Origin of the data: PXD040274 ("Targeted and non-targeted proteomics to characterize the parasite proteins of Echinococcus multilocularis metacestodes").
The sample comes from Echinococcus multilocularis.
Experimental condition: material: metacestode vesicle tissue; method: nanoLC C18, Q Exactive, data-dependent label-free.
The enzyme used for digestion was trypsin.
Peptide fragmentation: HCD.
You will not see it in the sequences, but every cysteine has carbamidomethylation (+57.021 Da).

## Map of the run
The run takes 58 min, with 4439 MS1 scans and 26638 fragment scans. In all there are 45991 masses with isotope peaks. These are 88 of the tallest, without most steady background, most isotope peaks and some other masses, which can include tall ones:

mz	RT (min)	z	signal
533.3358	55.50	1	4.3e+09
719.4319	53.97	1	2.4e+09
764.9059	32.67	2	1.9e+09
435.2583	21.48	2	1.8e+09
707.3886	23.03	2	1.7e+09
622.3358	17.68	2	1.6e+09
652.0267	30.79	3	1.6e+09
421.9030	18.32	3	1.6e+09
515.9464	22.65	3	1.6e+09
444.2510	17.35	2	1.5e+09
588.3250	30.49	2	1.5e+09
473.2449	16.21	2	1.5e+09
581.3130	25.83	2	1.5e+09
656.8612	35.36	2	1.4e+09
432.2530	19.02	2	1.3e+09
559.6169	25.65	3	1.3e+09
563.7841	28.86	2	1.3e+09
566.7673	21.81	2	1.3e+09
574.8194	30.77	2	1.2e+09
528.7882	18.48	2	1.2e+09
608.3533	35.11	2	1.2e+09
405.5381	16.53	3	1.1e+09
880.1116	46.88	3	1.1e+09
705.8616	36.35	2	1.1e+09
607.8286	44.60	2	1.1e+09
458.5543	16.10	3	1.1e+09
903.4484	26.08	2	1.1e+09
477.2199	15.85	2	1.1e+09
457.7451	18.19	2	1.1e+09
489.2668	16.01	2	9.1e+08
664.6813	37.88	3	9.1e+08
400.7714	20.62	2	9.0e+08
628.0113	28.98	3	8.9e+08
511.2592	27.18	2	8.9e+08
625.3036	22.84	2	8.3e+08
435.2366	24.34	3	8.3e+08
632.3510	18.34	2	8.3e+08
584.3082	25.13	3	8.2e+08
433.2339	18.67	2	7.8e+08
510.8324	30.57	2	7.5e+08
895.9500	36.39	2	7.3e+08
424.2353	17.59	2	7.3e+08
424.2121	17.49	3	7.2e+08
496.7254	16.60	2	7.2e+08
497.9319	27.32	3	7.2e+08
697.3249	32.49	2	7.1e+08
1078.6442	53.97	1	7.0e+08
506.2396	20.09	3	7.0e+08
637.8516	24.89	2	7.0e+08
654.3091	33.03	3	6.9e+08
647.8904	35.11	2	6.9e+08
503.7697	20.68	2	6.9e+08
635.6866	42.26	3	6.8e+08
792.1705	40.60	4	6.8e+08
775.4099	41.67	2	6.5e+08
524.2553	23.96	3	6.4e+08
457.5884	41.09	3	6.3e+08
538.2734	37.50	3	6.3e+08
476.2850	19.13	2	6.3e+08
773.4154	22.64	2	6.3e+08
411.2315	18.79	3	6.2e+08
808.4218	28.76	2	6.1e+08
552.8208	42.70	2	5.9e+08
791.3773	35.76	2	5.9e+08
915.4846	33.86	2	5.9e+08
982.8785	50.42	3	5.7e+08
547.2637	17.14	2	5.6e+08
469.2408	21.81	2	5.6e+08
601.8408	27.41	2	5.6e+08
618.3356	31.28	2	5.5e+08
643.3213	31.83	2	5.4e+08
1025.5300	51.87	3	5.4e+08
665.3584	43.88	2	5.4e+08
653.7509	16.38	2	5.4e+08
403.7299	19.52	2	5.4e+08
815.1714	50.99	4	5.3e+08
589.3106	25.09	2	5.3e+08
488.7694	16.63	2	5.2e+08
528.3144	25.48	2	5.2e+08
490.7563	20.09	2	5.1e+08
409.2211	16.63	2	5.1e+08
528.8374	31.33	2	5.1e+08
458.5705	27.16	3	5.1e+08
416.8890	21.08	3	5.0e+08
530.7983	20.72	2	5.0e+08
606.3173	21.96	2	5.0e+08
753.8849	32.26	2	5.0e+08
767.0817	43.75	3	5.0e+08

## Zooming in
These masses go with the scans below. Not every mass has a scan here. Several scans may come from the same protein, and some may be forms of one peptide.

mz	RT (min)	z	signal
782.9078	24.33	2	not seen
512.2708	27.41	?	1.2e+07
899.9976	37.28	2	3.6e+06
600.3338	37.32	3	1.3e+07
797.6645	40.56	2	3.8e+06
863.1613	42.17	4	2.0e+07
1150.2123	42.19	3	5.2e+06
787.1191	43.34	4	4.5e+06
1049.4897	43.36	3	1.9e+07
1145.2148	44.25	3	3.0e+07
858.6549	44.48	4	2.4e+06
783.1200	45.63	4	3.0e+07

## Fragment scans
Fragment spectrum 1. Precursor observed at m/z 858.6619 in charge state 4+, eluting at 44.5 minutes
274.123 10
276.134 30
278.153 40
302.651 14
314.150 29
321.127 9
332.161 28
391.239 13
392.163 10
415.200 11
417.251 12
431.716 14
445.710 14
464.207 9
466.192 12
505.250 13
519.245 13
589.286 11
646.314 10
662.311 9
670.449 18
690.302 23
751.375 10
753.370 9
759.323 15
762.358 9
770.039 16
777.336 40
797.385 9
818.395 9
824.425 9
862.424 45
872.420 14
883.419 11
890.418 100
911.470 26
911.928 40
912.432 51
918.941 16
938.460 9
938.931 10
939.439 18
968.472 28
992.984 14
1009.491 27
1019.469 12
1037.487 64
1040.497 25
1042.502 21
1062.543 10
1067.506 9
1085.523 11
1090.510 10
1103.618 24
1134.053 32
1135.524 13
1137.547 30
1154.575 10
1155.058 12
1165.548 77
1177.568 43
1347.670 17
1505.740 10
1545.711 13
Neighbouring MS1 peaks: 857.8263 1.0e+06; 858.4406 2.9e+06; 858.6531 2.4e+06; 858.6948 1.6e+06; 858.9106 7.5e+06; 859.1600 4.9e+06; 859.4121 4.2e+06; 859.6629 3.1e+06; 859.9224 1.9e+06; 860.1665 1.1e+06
Peptide: FRCPESLFQPSFLGMESAGIHESTFNAIMK (prob. 99%)
Protein: a variant or close relative of Actin cytoplasmic type 5 (EmuJ_000036300, A0A087VX00)
Assignments:
- internal FQ, 276.134
- y(2), 278.153
- internal PSF-18, 314.150
- internal PSF, 332.161
- y(3), 391.239
- b(7)^2+, 445.710
- b(3), 464.207
- b(8)^2+, 519.245
- y(10)^2+, 589.286
- a(5), 662.311
- b(5), 690.302
- y(14)^2+, 753.370
- b(6)-18, 759.323
- b(6), 777.336
- y(7), 824.425
- a(7), 862.424
- b(7)-18, 872.420
- y(16)^2+, 883.419
- b(7), 890.418
- y(8), 911.470
- y(17)^2+, 911.928
- y(17)^2+ 13C, 912.432
- y(18)^2+, 968.472
- a(8), 1009.491
- b(8)-18, 1019.469
- b(8), 1037.487
- y(9), 1040.497
- y(20)^2+, 1085.523
- y(21)^2+, 1134.053
- a(9), 1137.547
- b(9), 1165.548
- y(10), 1177.568
- y(12), 1347.670
- y(14), 1505.740

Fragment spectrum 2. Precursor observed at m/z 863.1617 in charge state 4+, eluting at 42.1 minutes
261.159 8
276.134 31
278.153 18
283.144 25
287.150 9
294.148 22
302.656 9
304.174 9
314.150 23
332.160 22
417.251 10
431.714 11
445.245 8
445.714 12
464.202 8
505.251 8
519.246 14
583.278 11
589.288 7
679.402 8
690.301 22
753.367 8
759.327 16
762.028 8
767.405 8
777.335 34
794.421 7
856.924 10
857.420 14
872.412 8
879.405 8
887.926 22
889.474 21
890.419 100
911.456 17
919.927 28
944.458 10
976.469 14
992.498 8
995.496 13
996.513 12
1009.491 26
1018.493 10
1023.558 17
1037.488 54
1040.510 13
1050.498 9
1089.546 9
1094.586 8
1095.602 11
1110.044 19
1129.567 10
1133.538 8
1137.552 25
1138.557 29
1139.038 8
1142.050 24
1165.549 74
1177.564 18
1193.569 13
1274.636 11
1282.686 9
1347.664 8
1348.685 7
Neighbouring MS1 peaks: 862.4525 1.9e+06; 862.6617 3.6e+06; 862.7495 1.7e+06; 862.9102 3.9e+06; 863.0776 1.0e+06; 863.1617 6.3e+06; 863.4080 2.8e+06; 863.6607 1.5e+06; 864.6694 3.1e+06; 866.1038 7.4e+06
Peptide: FRCPESLFQPSFLGM(ox)ESAGIHESTFNAIMK picked at isotope +2 (prob. 99%)
Protein: a variant or close relative of Actin cytoplasmic type 5 (EmuJ_000036300, A0A087VX00)
Assignments:
- internal LF, 261.159
- internal FQ, 276.134
- y(2), 278.153
- b(2)-17, 287.150
- b(2), 304.174
- internal PSF-18, 314.150
- internal PSF, 332.160
- y(4)-17, 445.245
- b(7)^2+, 445.714
- b(3), 464.202
- b(8)^2+, 519.246
- b(9)^2+, 583.278
- y(10)^2+, 589.288
- b(5), 690.301
- y(14)^2+, 753.367
- b(6)-18, 759.327
- b(6), 777.335
- b(7)-18, 872.412
- y(17)-64^2+, 887.926
- b(7), 890.419
- y(8), 911.456
- y(17)^2+, 919.927
- y(18)^2+, 976.469
- a(8), 1009.491
- b(8), 1037.488
- y(9), 1040.510
- y(21)-64^2+, 1110.044
- y(21)-17^2+, 1133.538
- a(9), 1137.552
- a(9) 13C, 1138.557
- y(21)^2+, 1142.050
- b(9), 1165.549
- y(10), 1177.564
- y(12), 1347.664

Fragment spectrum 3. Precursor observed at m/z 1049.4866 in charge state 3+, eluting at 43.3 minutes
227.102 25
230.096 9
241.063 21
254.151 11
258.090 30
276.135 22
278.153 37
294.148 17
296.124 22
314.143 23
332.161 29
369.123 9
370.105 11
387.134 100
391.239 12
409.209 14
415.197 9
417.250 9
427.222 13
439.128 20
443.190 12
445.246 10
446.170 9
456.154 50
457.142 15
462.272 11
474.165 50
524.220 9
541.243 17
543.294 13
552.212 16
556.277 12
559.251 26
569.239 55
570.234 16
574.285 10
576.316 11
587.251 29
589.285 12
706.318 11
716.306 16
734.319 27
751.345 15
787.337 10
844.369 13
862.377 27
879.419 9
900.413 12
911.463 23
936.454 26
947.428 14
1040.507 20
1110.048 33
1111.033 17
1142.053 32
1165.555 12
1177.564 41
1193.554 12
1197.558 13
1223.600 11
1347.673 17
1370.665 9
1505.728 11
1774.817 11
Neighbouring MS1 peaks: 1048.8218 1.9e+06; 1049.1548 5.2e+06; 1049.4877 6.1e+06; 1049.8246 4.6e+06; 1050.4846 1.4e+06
Peptide: CPESLFQPSFLGM(ox)ESAGIHESTFNAIMK picked at isotope +2 (prob. 99%)
Protein: a variant or close relative of Actin cytoplasmic type 5 (EmuJ_000036300, A0A087VX00)
Assignments:
- internal PE, 227.102
- a(2), 230.096
- b(2), 258.090
- internal FQ, 276.135
- y(2), 278.153
- internal PSF, 332.161
- b(3)-18, 369.123
- b(3), 387.134
- y(3), 391.239
- internal PESL, 427.222
- y(4)-17, 445.246
- a(4), 446.170
- b(4)-18, 456.154
- y(4), 462.272
- b(4), 474.165
- a(5), 559.251
- b(5)-18, 569.239
- internal PESLF, 574.285
- y(5), 576.316
- b(5), 587.251
- y(10)^2+, 589.285
- a(6), 706.318
- b(6)-18, 716.306
- b(6), 734.319
- b(7)-18, 844.369
- b(7), 862.377
- y(8), 911.463
- y(9), 1040.507
- y(21)-64^2+, 1110.048
- y(21)^2+, 1142.053
- y(10), 1177.564
- y(22)-17^2+, 1197.558
- y(12), 1347.673
- y(25)-18^2+, 1370.665
- y(14), 1505.728

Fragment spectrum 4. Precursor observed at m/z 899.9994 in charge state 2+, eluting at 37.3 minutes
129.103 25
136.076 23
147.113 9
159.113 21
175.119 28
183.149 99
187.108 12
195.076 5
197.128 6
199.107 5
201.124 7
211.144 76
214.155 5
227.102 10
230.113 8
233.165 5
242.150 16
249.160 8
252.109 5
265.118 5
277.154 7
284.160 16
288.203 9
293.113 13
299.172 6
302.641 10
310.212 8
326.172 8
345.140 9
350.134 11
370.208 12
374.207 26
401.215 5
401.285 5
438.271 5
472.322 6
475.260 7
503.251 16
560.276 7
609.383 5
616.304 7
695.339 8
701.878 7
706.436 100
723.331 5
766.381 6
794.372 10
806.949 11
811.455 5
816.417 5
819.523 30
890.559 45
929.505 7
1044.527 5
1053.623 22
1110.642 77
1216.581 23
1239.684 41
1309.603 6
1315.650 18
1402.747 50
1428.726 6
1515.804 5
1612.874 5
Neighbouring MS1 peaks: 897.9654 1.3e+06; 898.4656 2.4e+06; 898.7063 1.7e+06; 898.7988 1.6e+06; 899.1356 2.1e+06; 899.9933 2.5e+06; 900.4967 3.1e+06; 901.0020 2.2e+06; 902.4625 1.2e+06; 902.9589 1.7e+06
Peptide: SVPIYEGYALPHAILR (prob. 99%)
Protein: a variant or close relative of Actin cytoplasmic type 5 (EmuJ_000036300, A0A087VX00)
Assignments:
- imm. Y, 136.076
- a(2), 159.113
- y(1), 175.119
- internal PI-28, 183.149
- b(2), 187.108
- internal VP, 197.128
- internal PI, 211.144
- internal IY-28, 249.160
- internal YE-28, 265.118
- internal IY, 277.154
- b(3), 284.160
- y(2), 288.203
- internal YE, 293.113
- internal VPI, 310.212
- internal YEG, 350.134
- internal PIY, 374.207
- y(3), 401.285
- y(4), 472.322
- internal PIYE, 503.251
- y(5), 609.383
- y(12)^2+, 701.878
- y(6), 706.436
- internal PIYEGY, 723.331
- y(14)^2+, 806.949
- y(7), 819.523
- y(8), 890.559
- y(9), 1053.623
- y(10), 1110.642
- y(11), 1239.684
- y(12), 1402.747
- y(14), 1612.874

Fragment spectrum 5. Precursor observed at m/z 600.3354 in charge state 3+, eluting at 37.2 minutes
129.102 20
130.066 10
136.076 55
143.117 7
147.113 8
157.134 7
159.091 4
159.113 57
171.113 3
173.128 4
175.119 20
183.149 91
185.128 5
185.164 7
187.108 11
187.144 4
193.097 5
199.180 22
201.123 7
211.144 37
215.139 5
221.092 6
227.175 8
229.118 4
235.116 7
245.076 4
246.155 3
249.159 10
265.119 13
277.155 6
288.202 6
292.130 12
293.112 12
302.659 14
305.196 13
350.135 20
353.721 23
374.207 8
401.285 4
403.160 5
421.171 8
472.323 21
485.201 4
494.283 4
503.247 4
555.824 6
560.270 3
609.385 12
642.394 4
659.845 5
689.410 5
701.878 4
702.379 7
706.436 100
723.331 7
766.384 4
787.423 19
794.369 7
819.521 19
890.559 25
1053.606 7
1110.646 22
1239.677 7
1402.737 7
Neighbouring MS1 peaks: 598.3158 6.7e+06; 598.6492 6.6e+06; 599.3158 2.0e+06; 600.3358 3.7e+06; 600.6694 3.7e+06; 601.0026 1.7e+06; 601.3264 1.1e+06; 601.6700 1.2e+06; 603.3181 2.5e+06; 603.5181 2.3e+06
The same neutral mass as scan 4, in a different charge state and at about the same time. Recurring here: scan 4's y(6), y(7), y(8), y(9), y(10), y(11), y(12) and y(12)^2+.
Peptide: SVPIYEGYALPHAILR (prob. 99%)
Protein: a variant or close relative of Actin cytoplasmic type 5 (EmuJ_000036300, A0A087VX00)
Assignments:
- imm. Y, 136.076
- internal AL-28, 157.134
- a(2), 159.113
- y(1), 175.119
- internal PI-28, 183.149
- internal AL, 185.128
- b(2), 187.108
- internal GY-28, 193.097
- internal IL-28, 199.180
- internal PI, 211.144
- internal GY, 221.092
- internal IL, 227.175
- internal IY-28, 249.159
- internal YE-28, 265.119
- internal IY, 277.155
- y(2), 288.202
- internal GYA, 292.130
- internal YE, 293.112
- y(5)^2+, 305.196
- internal YEG, 350.135
- y(6)^2+, 353.721
- internal PIY, 374.207
- y(3), 401.285
- internal EGYA, 421.171
- y(4), 472.323
- internal PIYE, 503.247
- y(10)^2+, 555.824
- internal PIYEG, 560.270
- y(5), 609.385
- y(6)-17, 689.410
- y(12)^2+, 701.878
- y(12)^2+ 13C, 702.379
- y(6), 706.436
- internal PIYEGY, 723.331
- y(7), 819.521
- y(8), 890.559
- y(9), 1053.606
- y(10), 1110.646
- y(11), 1239.677
- y(12), 1402.737

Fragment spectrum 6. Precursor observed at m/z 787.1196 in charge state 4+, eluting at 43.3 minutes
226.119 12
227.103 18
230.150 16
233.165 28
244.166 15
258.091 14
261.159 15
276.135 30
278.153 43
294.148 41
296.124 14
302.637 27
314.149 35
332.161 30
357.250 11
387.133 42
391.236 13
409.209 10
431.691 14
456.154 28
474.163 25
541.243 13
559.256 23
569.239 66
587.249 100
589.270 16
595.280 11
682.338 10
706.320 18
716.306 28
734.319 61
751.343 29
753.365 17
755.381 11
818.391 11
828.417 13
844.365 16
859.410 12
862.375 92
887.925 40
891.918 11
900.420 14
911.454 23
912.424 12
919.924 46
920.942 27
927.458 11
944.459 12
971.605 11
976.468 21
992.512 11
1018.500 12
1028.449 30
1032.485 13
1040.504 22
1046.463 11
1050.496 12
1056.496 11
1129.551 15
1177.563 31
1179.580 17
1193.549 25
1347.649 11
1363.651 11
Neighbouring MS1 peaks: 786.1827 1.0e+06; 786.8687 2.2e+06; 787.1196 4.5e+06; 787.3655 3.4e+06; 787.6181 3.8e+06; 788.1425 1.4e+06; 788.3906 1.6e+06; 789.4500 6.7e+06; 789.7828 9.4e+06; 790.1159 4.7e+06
Peptide: CPESLFQPSFLGM(ox)ESAGIHESTFNAIMK picked at isotope +1 (prob. 70%); alternatively CPESLFQPSFLGMESAGIHESTFNAIM(ox)K picked at isotope +1 (prob. 30%)
Protein: a variant or close relative of Actin cytoplasmic type 5 (EmuJ_000036300, A0A087VX00)
Assignments for the first candidate:
- internal QP, 226.119
- internal PE, 227.103
- internal LF-28, 233.165
- b(2), 258.091
- internal LF, 261.159
- internal FQ, 276.135
- y(2), 278.153
- internal PSF-18, 314.149
- internal PSF, 332.161
- b(3), 387.133
- y(3), 391.236
- b(4)-18, 456.154
- b(4), 474.163
- a(5), 559.256
- b(5)-18, 569.239
- b(5), 587.249
- a(6), 706.320
- b(6)-18, 716.306
- b(6), 734.319
- y(14)^2+, 753.365
- b(7)-18, 844.365
- b(7), 862.375
- y(17)-64^2+, 887.925
- y(8), 911.454
- y(17)^2+, 919.924
- y(18)^2+, 976.468
- b(9)-18, 1028.449
- y(9), 1040.504
- b(9), 1046.463
- y(10), 1177.563
- y(12), 1347.649
- b(12), 1363.651

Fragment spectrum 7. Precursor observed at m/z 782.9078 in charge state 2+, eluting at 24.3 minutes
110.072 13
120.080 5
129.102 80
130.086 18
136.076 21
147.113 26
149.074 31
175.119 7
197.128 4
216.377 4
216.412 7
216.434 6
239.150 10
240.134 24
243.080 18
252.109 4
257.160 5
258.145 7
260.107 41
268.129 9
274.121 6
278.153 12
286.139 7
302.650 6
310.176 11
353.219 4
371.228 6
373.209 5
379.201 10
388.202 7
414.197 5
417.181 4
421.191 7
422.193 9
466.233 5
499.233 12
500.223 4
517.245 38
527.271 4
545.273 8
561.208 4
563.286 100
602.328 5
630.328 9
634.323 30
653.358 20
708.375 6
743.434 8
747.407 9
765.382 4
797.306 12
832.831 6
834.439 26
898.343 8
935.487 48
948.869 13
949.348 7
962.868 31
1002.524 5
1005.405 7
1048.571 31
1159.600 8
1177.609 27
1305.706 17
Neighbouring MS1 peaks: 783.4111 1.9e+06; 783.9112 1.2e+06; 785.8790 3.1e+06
Peptide: MQKEITSLAPSTMK (prob. 99%)
Protein: a variant or close relative of Actin cytoplasmic type 5 (EmuJ_000036300, A0A087VX00)
Assignments:
- y(1)-18, 129.102
- y(1)-17, 130.086
- y(1), 147.113
- internal KE-18, 240.134
- b(2)-17, 243.080
- internal QK, 257.160
- internal KE, 258.145
- b(2), 260.107
- internal PST-18, 268.129
- y(2), 278.153
- internal PST, 286.139
- internal KEI-18, 353.219
- internal KEI, 371.228
- internal TSLA, 373.209
- y(3), 379.201
- b(3), 388.202
- internal PSTM, 417.181
- y(4), 466.233
- b(4)-18, 499.233
- b(4), 517.245
- y(5)-18, 545.273
- y(5), 563.286
- b(5), 630.328
- y(6), 634.323
- y(12)^2+, 653.358
- y(13)-18^2+, 708.375
- y(7), 747.407
- y(8), 834.439
- y(9), 935.487
- b(9), 1002.524
- y(10), 1048.571
- y(11)-18, 1159.600
- y(11), 1177.609
- y(12), 1305.706

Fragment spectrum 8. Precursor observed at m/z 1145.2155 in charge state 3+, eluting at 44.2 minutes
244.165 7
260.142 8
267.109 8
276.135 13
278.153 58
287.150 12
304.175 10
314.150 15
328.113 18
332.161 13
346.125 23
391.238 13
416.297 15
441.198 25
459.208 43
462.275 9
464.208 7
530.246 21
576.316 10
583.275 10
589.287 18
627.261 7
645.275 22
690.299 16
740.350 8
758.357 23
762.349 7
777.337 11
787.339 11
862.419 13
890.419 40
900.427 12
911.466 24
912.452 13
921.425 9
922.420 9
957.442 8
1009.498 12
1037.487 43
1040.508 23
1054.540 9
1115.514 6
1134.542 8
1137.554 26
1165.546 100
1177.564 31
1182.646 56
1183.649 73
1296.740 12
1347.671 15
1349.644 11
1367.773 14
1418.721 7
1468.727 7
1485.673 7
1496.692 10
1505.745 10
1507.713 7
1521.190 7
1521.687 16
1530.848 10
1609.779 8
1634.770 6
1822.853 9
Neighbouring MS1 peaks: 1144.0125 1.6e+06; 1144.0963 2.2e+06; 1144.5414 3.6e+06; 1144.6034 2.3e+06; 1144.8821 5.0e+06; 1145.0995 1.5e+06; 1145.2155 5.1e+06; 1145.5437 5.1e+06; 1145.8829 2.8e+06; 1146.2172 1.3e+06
Peptide: FRCPESLFQPSFLGMESAGIHESTFNAIMK picked at isotope +2 (prob. 99%)
Protein: a variant or close relative of Actin cytoplasmic type 5 (EmuJ_000036300, A0A087VX00)
Assignments:
- y(2)-18, 260.142
- internal HE, 267.109
- internal FQ, 276.135
- y(2), 278.153
- b(2)-17, 287.150
- b(2), 304.175
- internal PSF-18, 314.150
- internal PSF, 332.161
- y(3), 391.238
- y(4), 462.275
- b(3), 464.208
- y(5), 576.316
- b(9)^2+, 583.275
- y(10)^2+, 589.287
- b(5), 690.299
- b(12)-17^2+, 740.350
- b(6), 777.337
- a(7), 862.419
- b(7), 890.419
- y(8), 911.466
- a(8), 1009.498
- b(8), 1037.487
- y(9), 1040.508
- a(9), 1137.554
- b(9), 1165.546
- y(10), 1177.564
- y(12), 1347.671
- b(11), 1349.644
- y(13), 1418.721
- b(26)^2+, 1485.673
- b(12), 1496.692
- y(14), 1505.745
- b(27)^2+, 1521.190
- b(27)^2+ 13C, 1521.687
- b(13), 1609.779
- y(15), 1634.770
- y(17), 1822.853

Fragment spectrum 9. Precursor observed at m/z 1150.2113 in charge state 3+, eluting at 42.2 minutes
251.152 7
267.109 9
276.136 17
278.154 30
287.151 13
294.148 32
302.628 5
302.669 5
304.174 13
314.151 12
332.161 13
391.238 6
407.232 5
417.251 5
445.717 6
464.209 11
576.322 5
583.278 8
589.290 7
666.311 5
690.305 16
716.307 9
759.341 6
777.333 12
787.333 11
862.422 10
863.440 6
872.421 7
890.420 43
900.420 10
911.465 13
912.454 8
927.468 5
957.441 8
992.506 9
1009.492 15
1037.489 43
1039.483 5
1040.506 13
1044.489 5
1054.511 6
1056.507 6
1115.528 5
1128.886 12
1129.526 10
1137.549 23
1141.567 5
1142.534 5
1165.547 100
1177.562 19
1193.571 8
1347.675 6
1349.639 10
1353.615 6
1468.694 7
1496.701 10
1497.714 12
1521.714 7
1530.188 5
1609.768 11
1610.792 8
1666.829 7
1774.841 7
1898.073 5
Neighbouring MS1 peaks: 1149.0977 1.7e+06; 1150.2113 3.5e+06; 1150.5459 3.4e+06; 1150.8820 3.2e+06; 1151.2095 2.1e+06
Peptide: FRCPESLFQPSFLGM(ox)ESAGIHESTFNAIMK picked at isotope +1 (prob. 99%)
Protein: a variant or close relative of Actin cytoplasmic type 5 (EmuJ_000036300, A0A087VX00)
Assignments:
- internal IH, 251.152
- internal HE, 267.109
- internal FQ, 276.136
- y(2), 278.154
- b(2)-17, 287.151
- b(2), 304.174
- internal PSF-18, 314.151
- internal PSF, 332.161
- y(3), 391.238
- b(7)^2+, 445.717
- b(3), 464.209
- y(5), 576.322
- b(9)^2+, 583.278
- y(10)^2+, 589.290
- b(11)-18^2+, 666.311
- b(5), 690.305
- b(6), 777.333
- a(7), 862.422
- b(7)-18, 872.421
- b(7), 890.420
- y(8), 911.465
- a(8), 1009.492
- b(8), 1037.489
- y(9), 1040.506
- a(9), 1137.549
- b(9), 1165.547
- y(10), 1177.562
- y(12), 1347.675
- b(11), 1349.639
- b(12), 1496.701
- b(12) 13C, 1497.714
- b(13), 1609.768
- b(14), 1666.829
- y(17)-64, 1774.841

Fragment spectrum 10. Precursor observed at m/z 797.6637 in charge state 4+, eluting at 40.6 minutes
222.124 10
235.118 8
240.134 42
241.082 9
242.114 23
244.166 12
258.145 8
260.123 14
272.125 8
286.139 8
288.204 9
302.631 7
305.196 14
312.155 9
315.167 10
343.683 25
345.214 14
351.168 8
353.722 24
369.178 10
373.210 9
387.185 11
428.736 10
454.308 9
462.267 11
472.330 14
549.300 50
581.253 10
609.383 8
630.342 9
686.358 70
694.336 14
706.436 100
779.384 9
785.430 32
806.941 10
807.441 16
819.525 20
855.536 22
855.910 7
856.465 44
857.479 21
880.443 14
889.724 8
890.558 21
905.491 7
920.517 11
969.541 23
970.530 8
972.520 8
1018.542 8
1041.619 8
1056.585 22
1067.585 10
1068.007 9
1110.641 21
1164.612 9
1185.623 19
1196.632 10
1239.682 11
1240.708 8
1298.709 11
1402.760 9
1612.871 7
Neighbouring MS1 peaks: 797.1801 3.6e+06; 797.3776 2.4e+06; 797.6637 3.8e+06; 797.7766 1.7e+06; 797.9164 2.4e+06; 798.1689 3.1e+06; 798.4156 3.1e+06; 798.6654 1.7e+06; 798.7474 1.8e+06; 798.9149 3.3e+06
Peptide: TTGIVLDSGDGVTHTVPIYEGYALPHAILR with a sodium ion in place of a proton (+21.982 Da); the site is not settled (prob. 40%)
Protein: Actin cytoplasmic type 5 (EmuJ_000036300, A0A087VX00), if the peptide is right
Assignments:
- internal GVT-18, 240.134
- b(3)-18, 242.114
- internal GVT, 258.145
- b(3), 260.123
- internal DGV, 272.125
- y(2), 288.204
- y(5)^2+, 305.196
- y(6)-17^2+, 345.214
- y(6)^2+, 353.722
- b(4), 373.210
- y(4), 472.330
- y(5), 609.383
- y(6), 706.436
- b(16)-18^2+, 779.384
- y(14)^2+, 806.941
- y(14)^2+ 13C, 807.441
- y(7), 819.525
- y(15)^2+, 856.465
- y(8), 890.558
- b(21)^2+, 1068.007
- y(10), 1110.641
- y(11), 1239.682
- y(12), 1402.760
- y(14), 1612.871

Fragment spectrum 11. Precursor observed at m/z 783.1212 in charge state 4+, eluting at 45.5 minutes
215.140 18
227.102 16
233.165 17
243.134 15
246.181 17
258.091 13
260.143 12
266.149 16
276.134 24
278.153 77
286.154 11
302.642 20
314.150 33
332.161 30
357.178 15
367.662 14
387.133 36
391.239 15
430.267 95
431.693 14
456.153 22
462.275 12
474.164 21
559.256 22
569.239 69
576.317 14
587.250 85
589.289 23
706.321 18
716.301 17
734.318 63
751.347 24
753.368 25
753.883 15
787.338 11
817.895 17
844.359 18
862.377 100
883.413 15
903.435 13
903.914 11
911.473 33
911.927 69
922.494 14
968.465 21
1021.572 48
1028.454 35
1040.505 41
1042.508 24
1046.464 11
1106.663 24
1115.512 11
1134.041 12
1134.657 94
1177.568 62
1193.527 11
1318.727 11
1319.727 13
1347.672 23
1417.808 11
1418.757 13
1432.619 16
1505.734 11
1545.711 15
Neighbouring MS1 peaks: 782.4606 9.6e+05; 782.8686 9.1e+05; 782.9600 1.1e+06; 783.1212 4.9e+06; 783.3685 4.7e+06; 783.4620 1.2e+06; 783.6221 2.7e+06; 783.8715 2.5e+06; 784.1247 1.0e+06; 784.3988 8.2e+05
Peptide: CPESLFQPSFLGMESAGIHESTFNAIMK picked at isotope +1 (prob. 98%)
Protein: a variant or close relative of Actin cytoplasmic type 5 (EmuJ_000036300, A0A087VX00)
Assignments:
- internal PE, 227.102
- b(2), 258.091
- y(2)-18, 260.143
- internal FQ, 276.134
- y(2), 278.153
- internal PSF-18, 314.150
- internal PSF, 332.161
- b(3), 387.133
- y(3), 391.239
- b(4)-18, 456.153
- y(4), 462.275
- b(4), 474.164
- a(5), 559.256
- b(5)-18, 569.239
- y(5), 576.317
- b(5), 587.250
- y(10)^2+, 589.289
- a(6), 706.321
- b(6)-18, 716.301
- b(6), 734.318
- y(14)^2+, 753.368
- y(15)^2+, 817.895
- b(7)-18, 844.359
- b(7), 862.377
- y(16)^2+, 883.413
- y(8), 911.473
- y(17)^2+, 911.927
- y(18)^2+, 968.465
- b(9)-18, 1028.454
- y(9), 1040.505
- b(9), 1046.464
- y(21)^2+, 1134.041
- y(10), 1177.568
- b(10), 1193.527
- y(12), 1347.672
- y(14), 1505.734

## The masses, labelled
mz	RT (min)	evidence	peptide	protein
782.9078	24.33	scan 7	MQKEITSLAPSTMK	a variant or close relative of Actin cytoplasmic type 5 (A0A087VX00)
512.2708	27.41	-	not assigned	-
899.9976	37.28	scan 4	SVPIYEGYALPHAILR	a variant or close relative of Actin cytoplasmic type 5 (A0A087VX00)
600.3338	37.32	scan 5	SVPIYEGYALPHAILR	a variant or close relative of Actin cytoplasmic type 5 (A0A087VX00)
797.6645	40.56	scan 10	TTGIVLDSGDGVTHTVPIYEGYALPHAILR, carrying a sodium ion in place of a proton (+21.982 Da) at an undetermined site (only a guess)	Actin cytoplasmic type 5 (A0A087VX00), if the peptide is right
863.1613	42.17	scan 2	FRCPESLFQPSFLGM(ox)ESAGIHESTFNAIMK picked at isotope +2	a variant or close relative of Actin cytoplasmic type 5 (A0A087VX00)
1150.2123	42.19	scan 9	FRCPESLFQPSFLGM(ox)ESAGIHESTFNAIMK picked at isotope +1	a variant or close relative of Actin cytoplasmic type 5 (A0A087VX00)
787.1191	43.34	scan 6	CPESLFQPSFLGM(ox)ESAGIHESTFNAIMK picked at isotope +1 (site uncertain)	a variant or close relative of Actin cytoplasmic type 5 (A0A087VX00)
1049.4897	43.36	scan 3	CPESLFQPSFLGM(ox)ESAGIHESTFNAIMK picked at isotope +2	a variant or close relative of Actin cytoplasmic type 5 (A0A087VX00)
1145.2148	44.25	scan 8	FRCPESLFQPSFLGMESAGIHESTFNAIMK picked at isotope +2	a variant or close relative of Actin cytoplasmic type 5 (A0A087VX00)
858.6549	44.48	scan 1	FRCPESLFQPSFLGMESAGIHESTFNAIMK	a variant or close relative of Actin cytoplasmic type 5 (A0A087VX00)
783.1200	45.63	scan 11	CPESLFQPSFLGMESAGIHESTFNAIMK picked at isotope +1	a variant or close relative of Actin cytoplasmic type 5 (A0A087VX00)

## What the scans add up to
- Scans 1, 2, 3, 4, 5, 6, 7, 8, 9 and 11: 4 peptides of Actin cytoplasmic type 5 (EmuJ_000036300, A0A087VX00) or of its close relatives. Scan 10 may belong here too.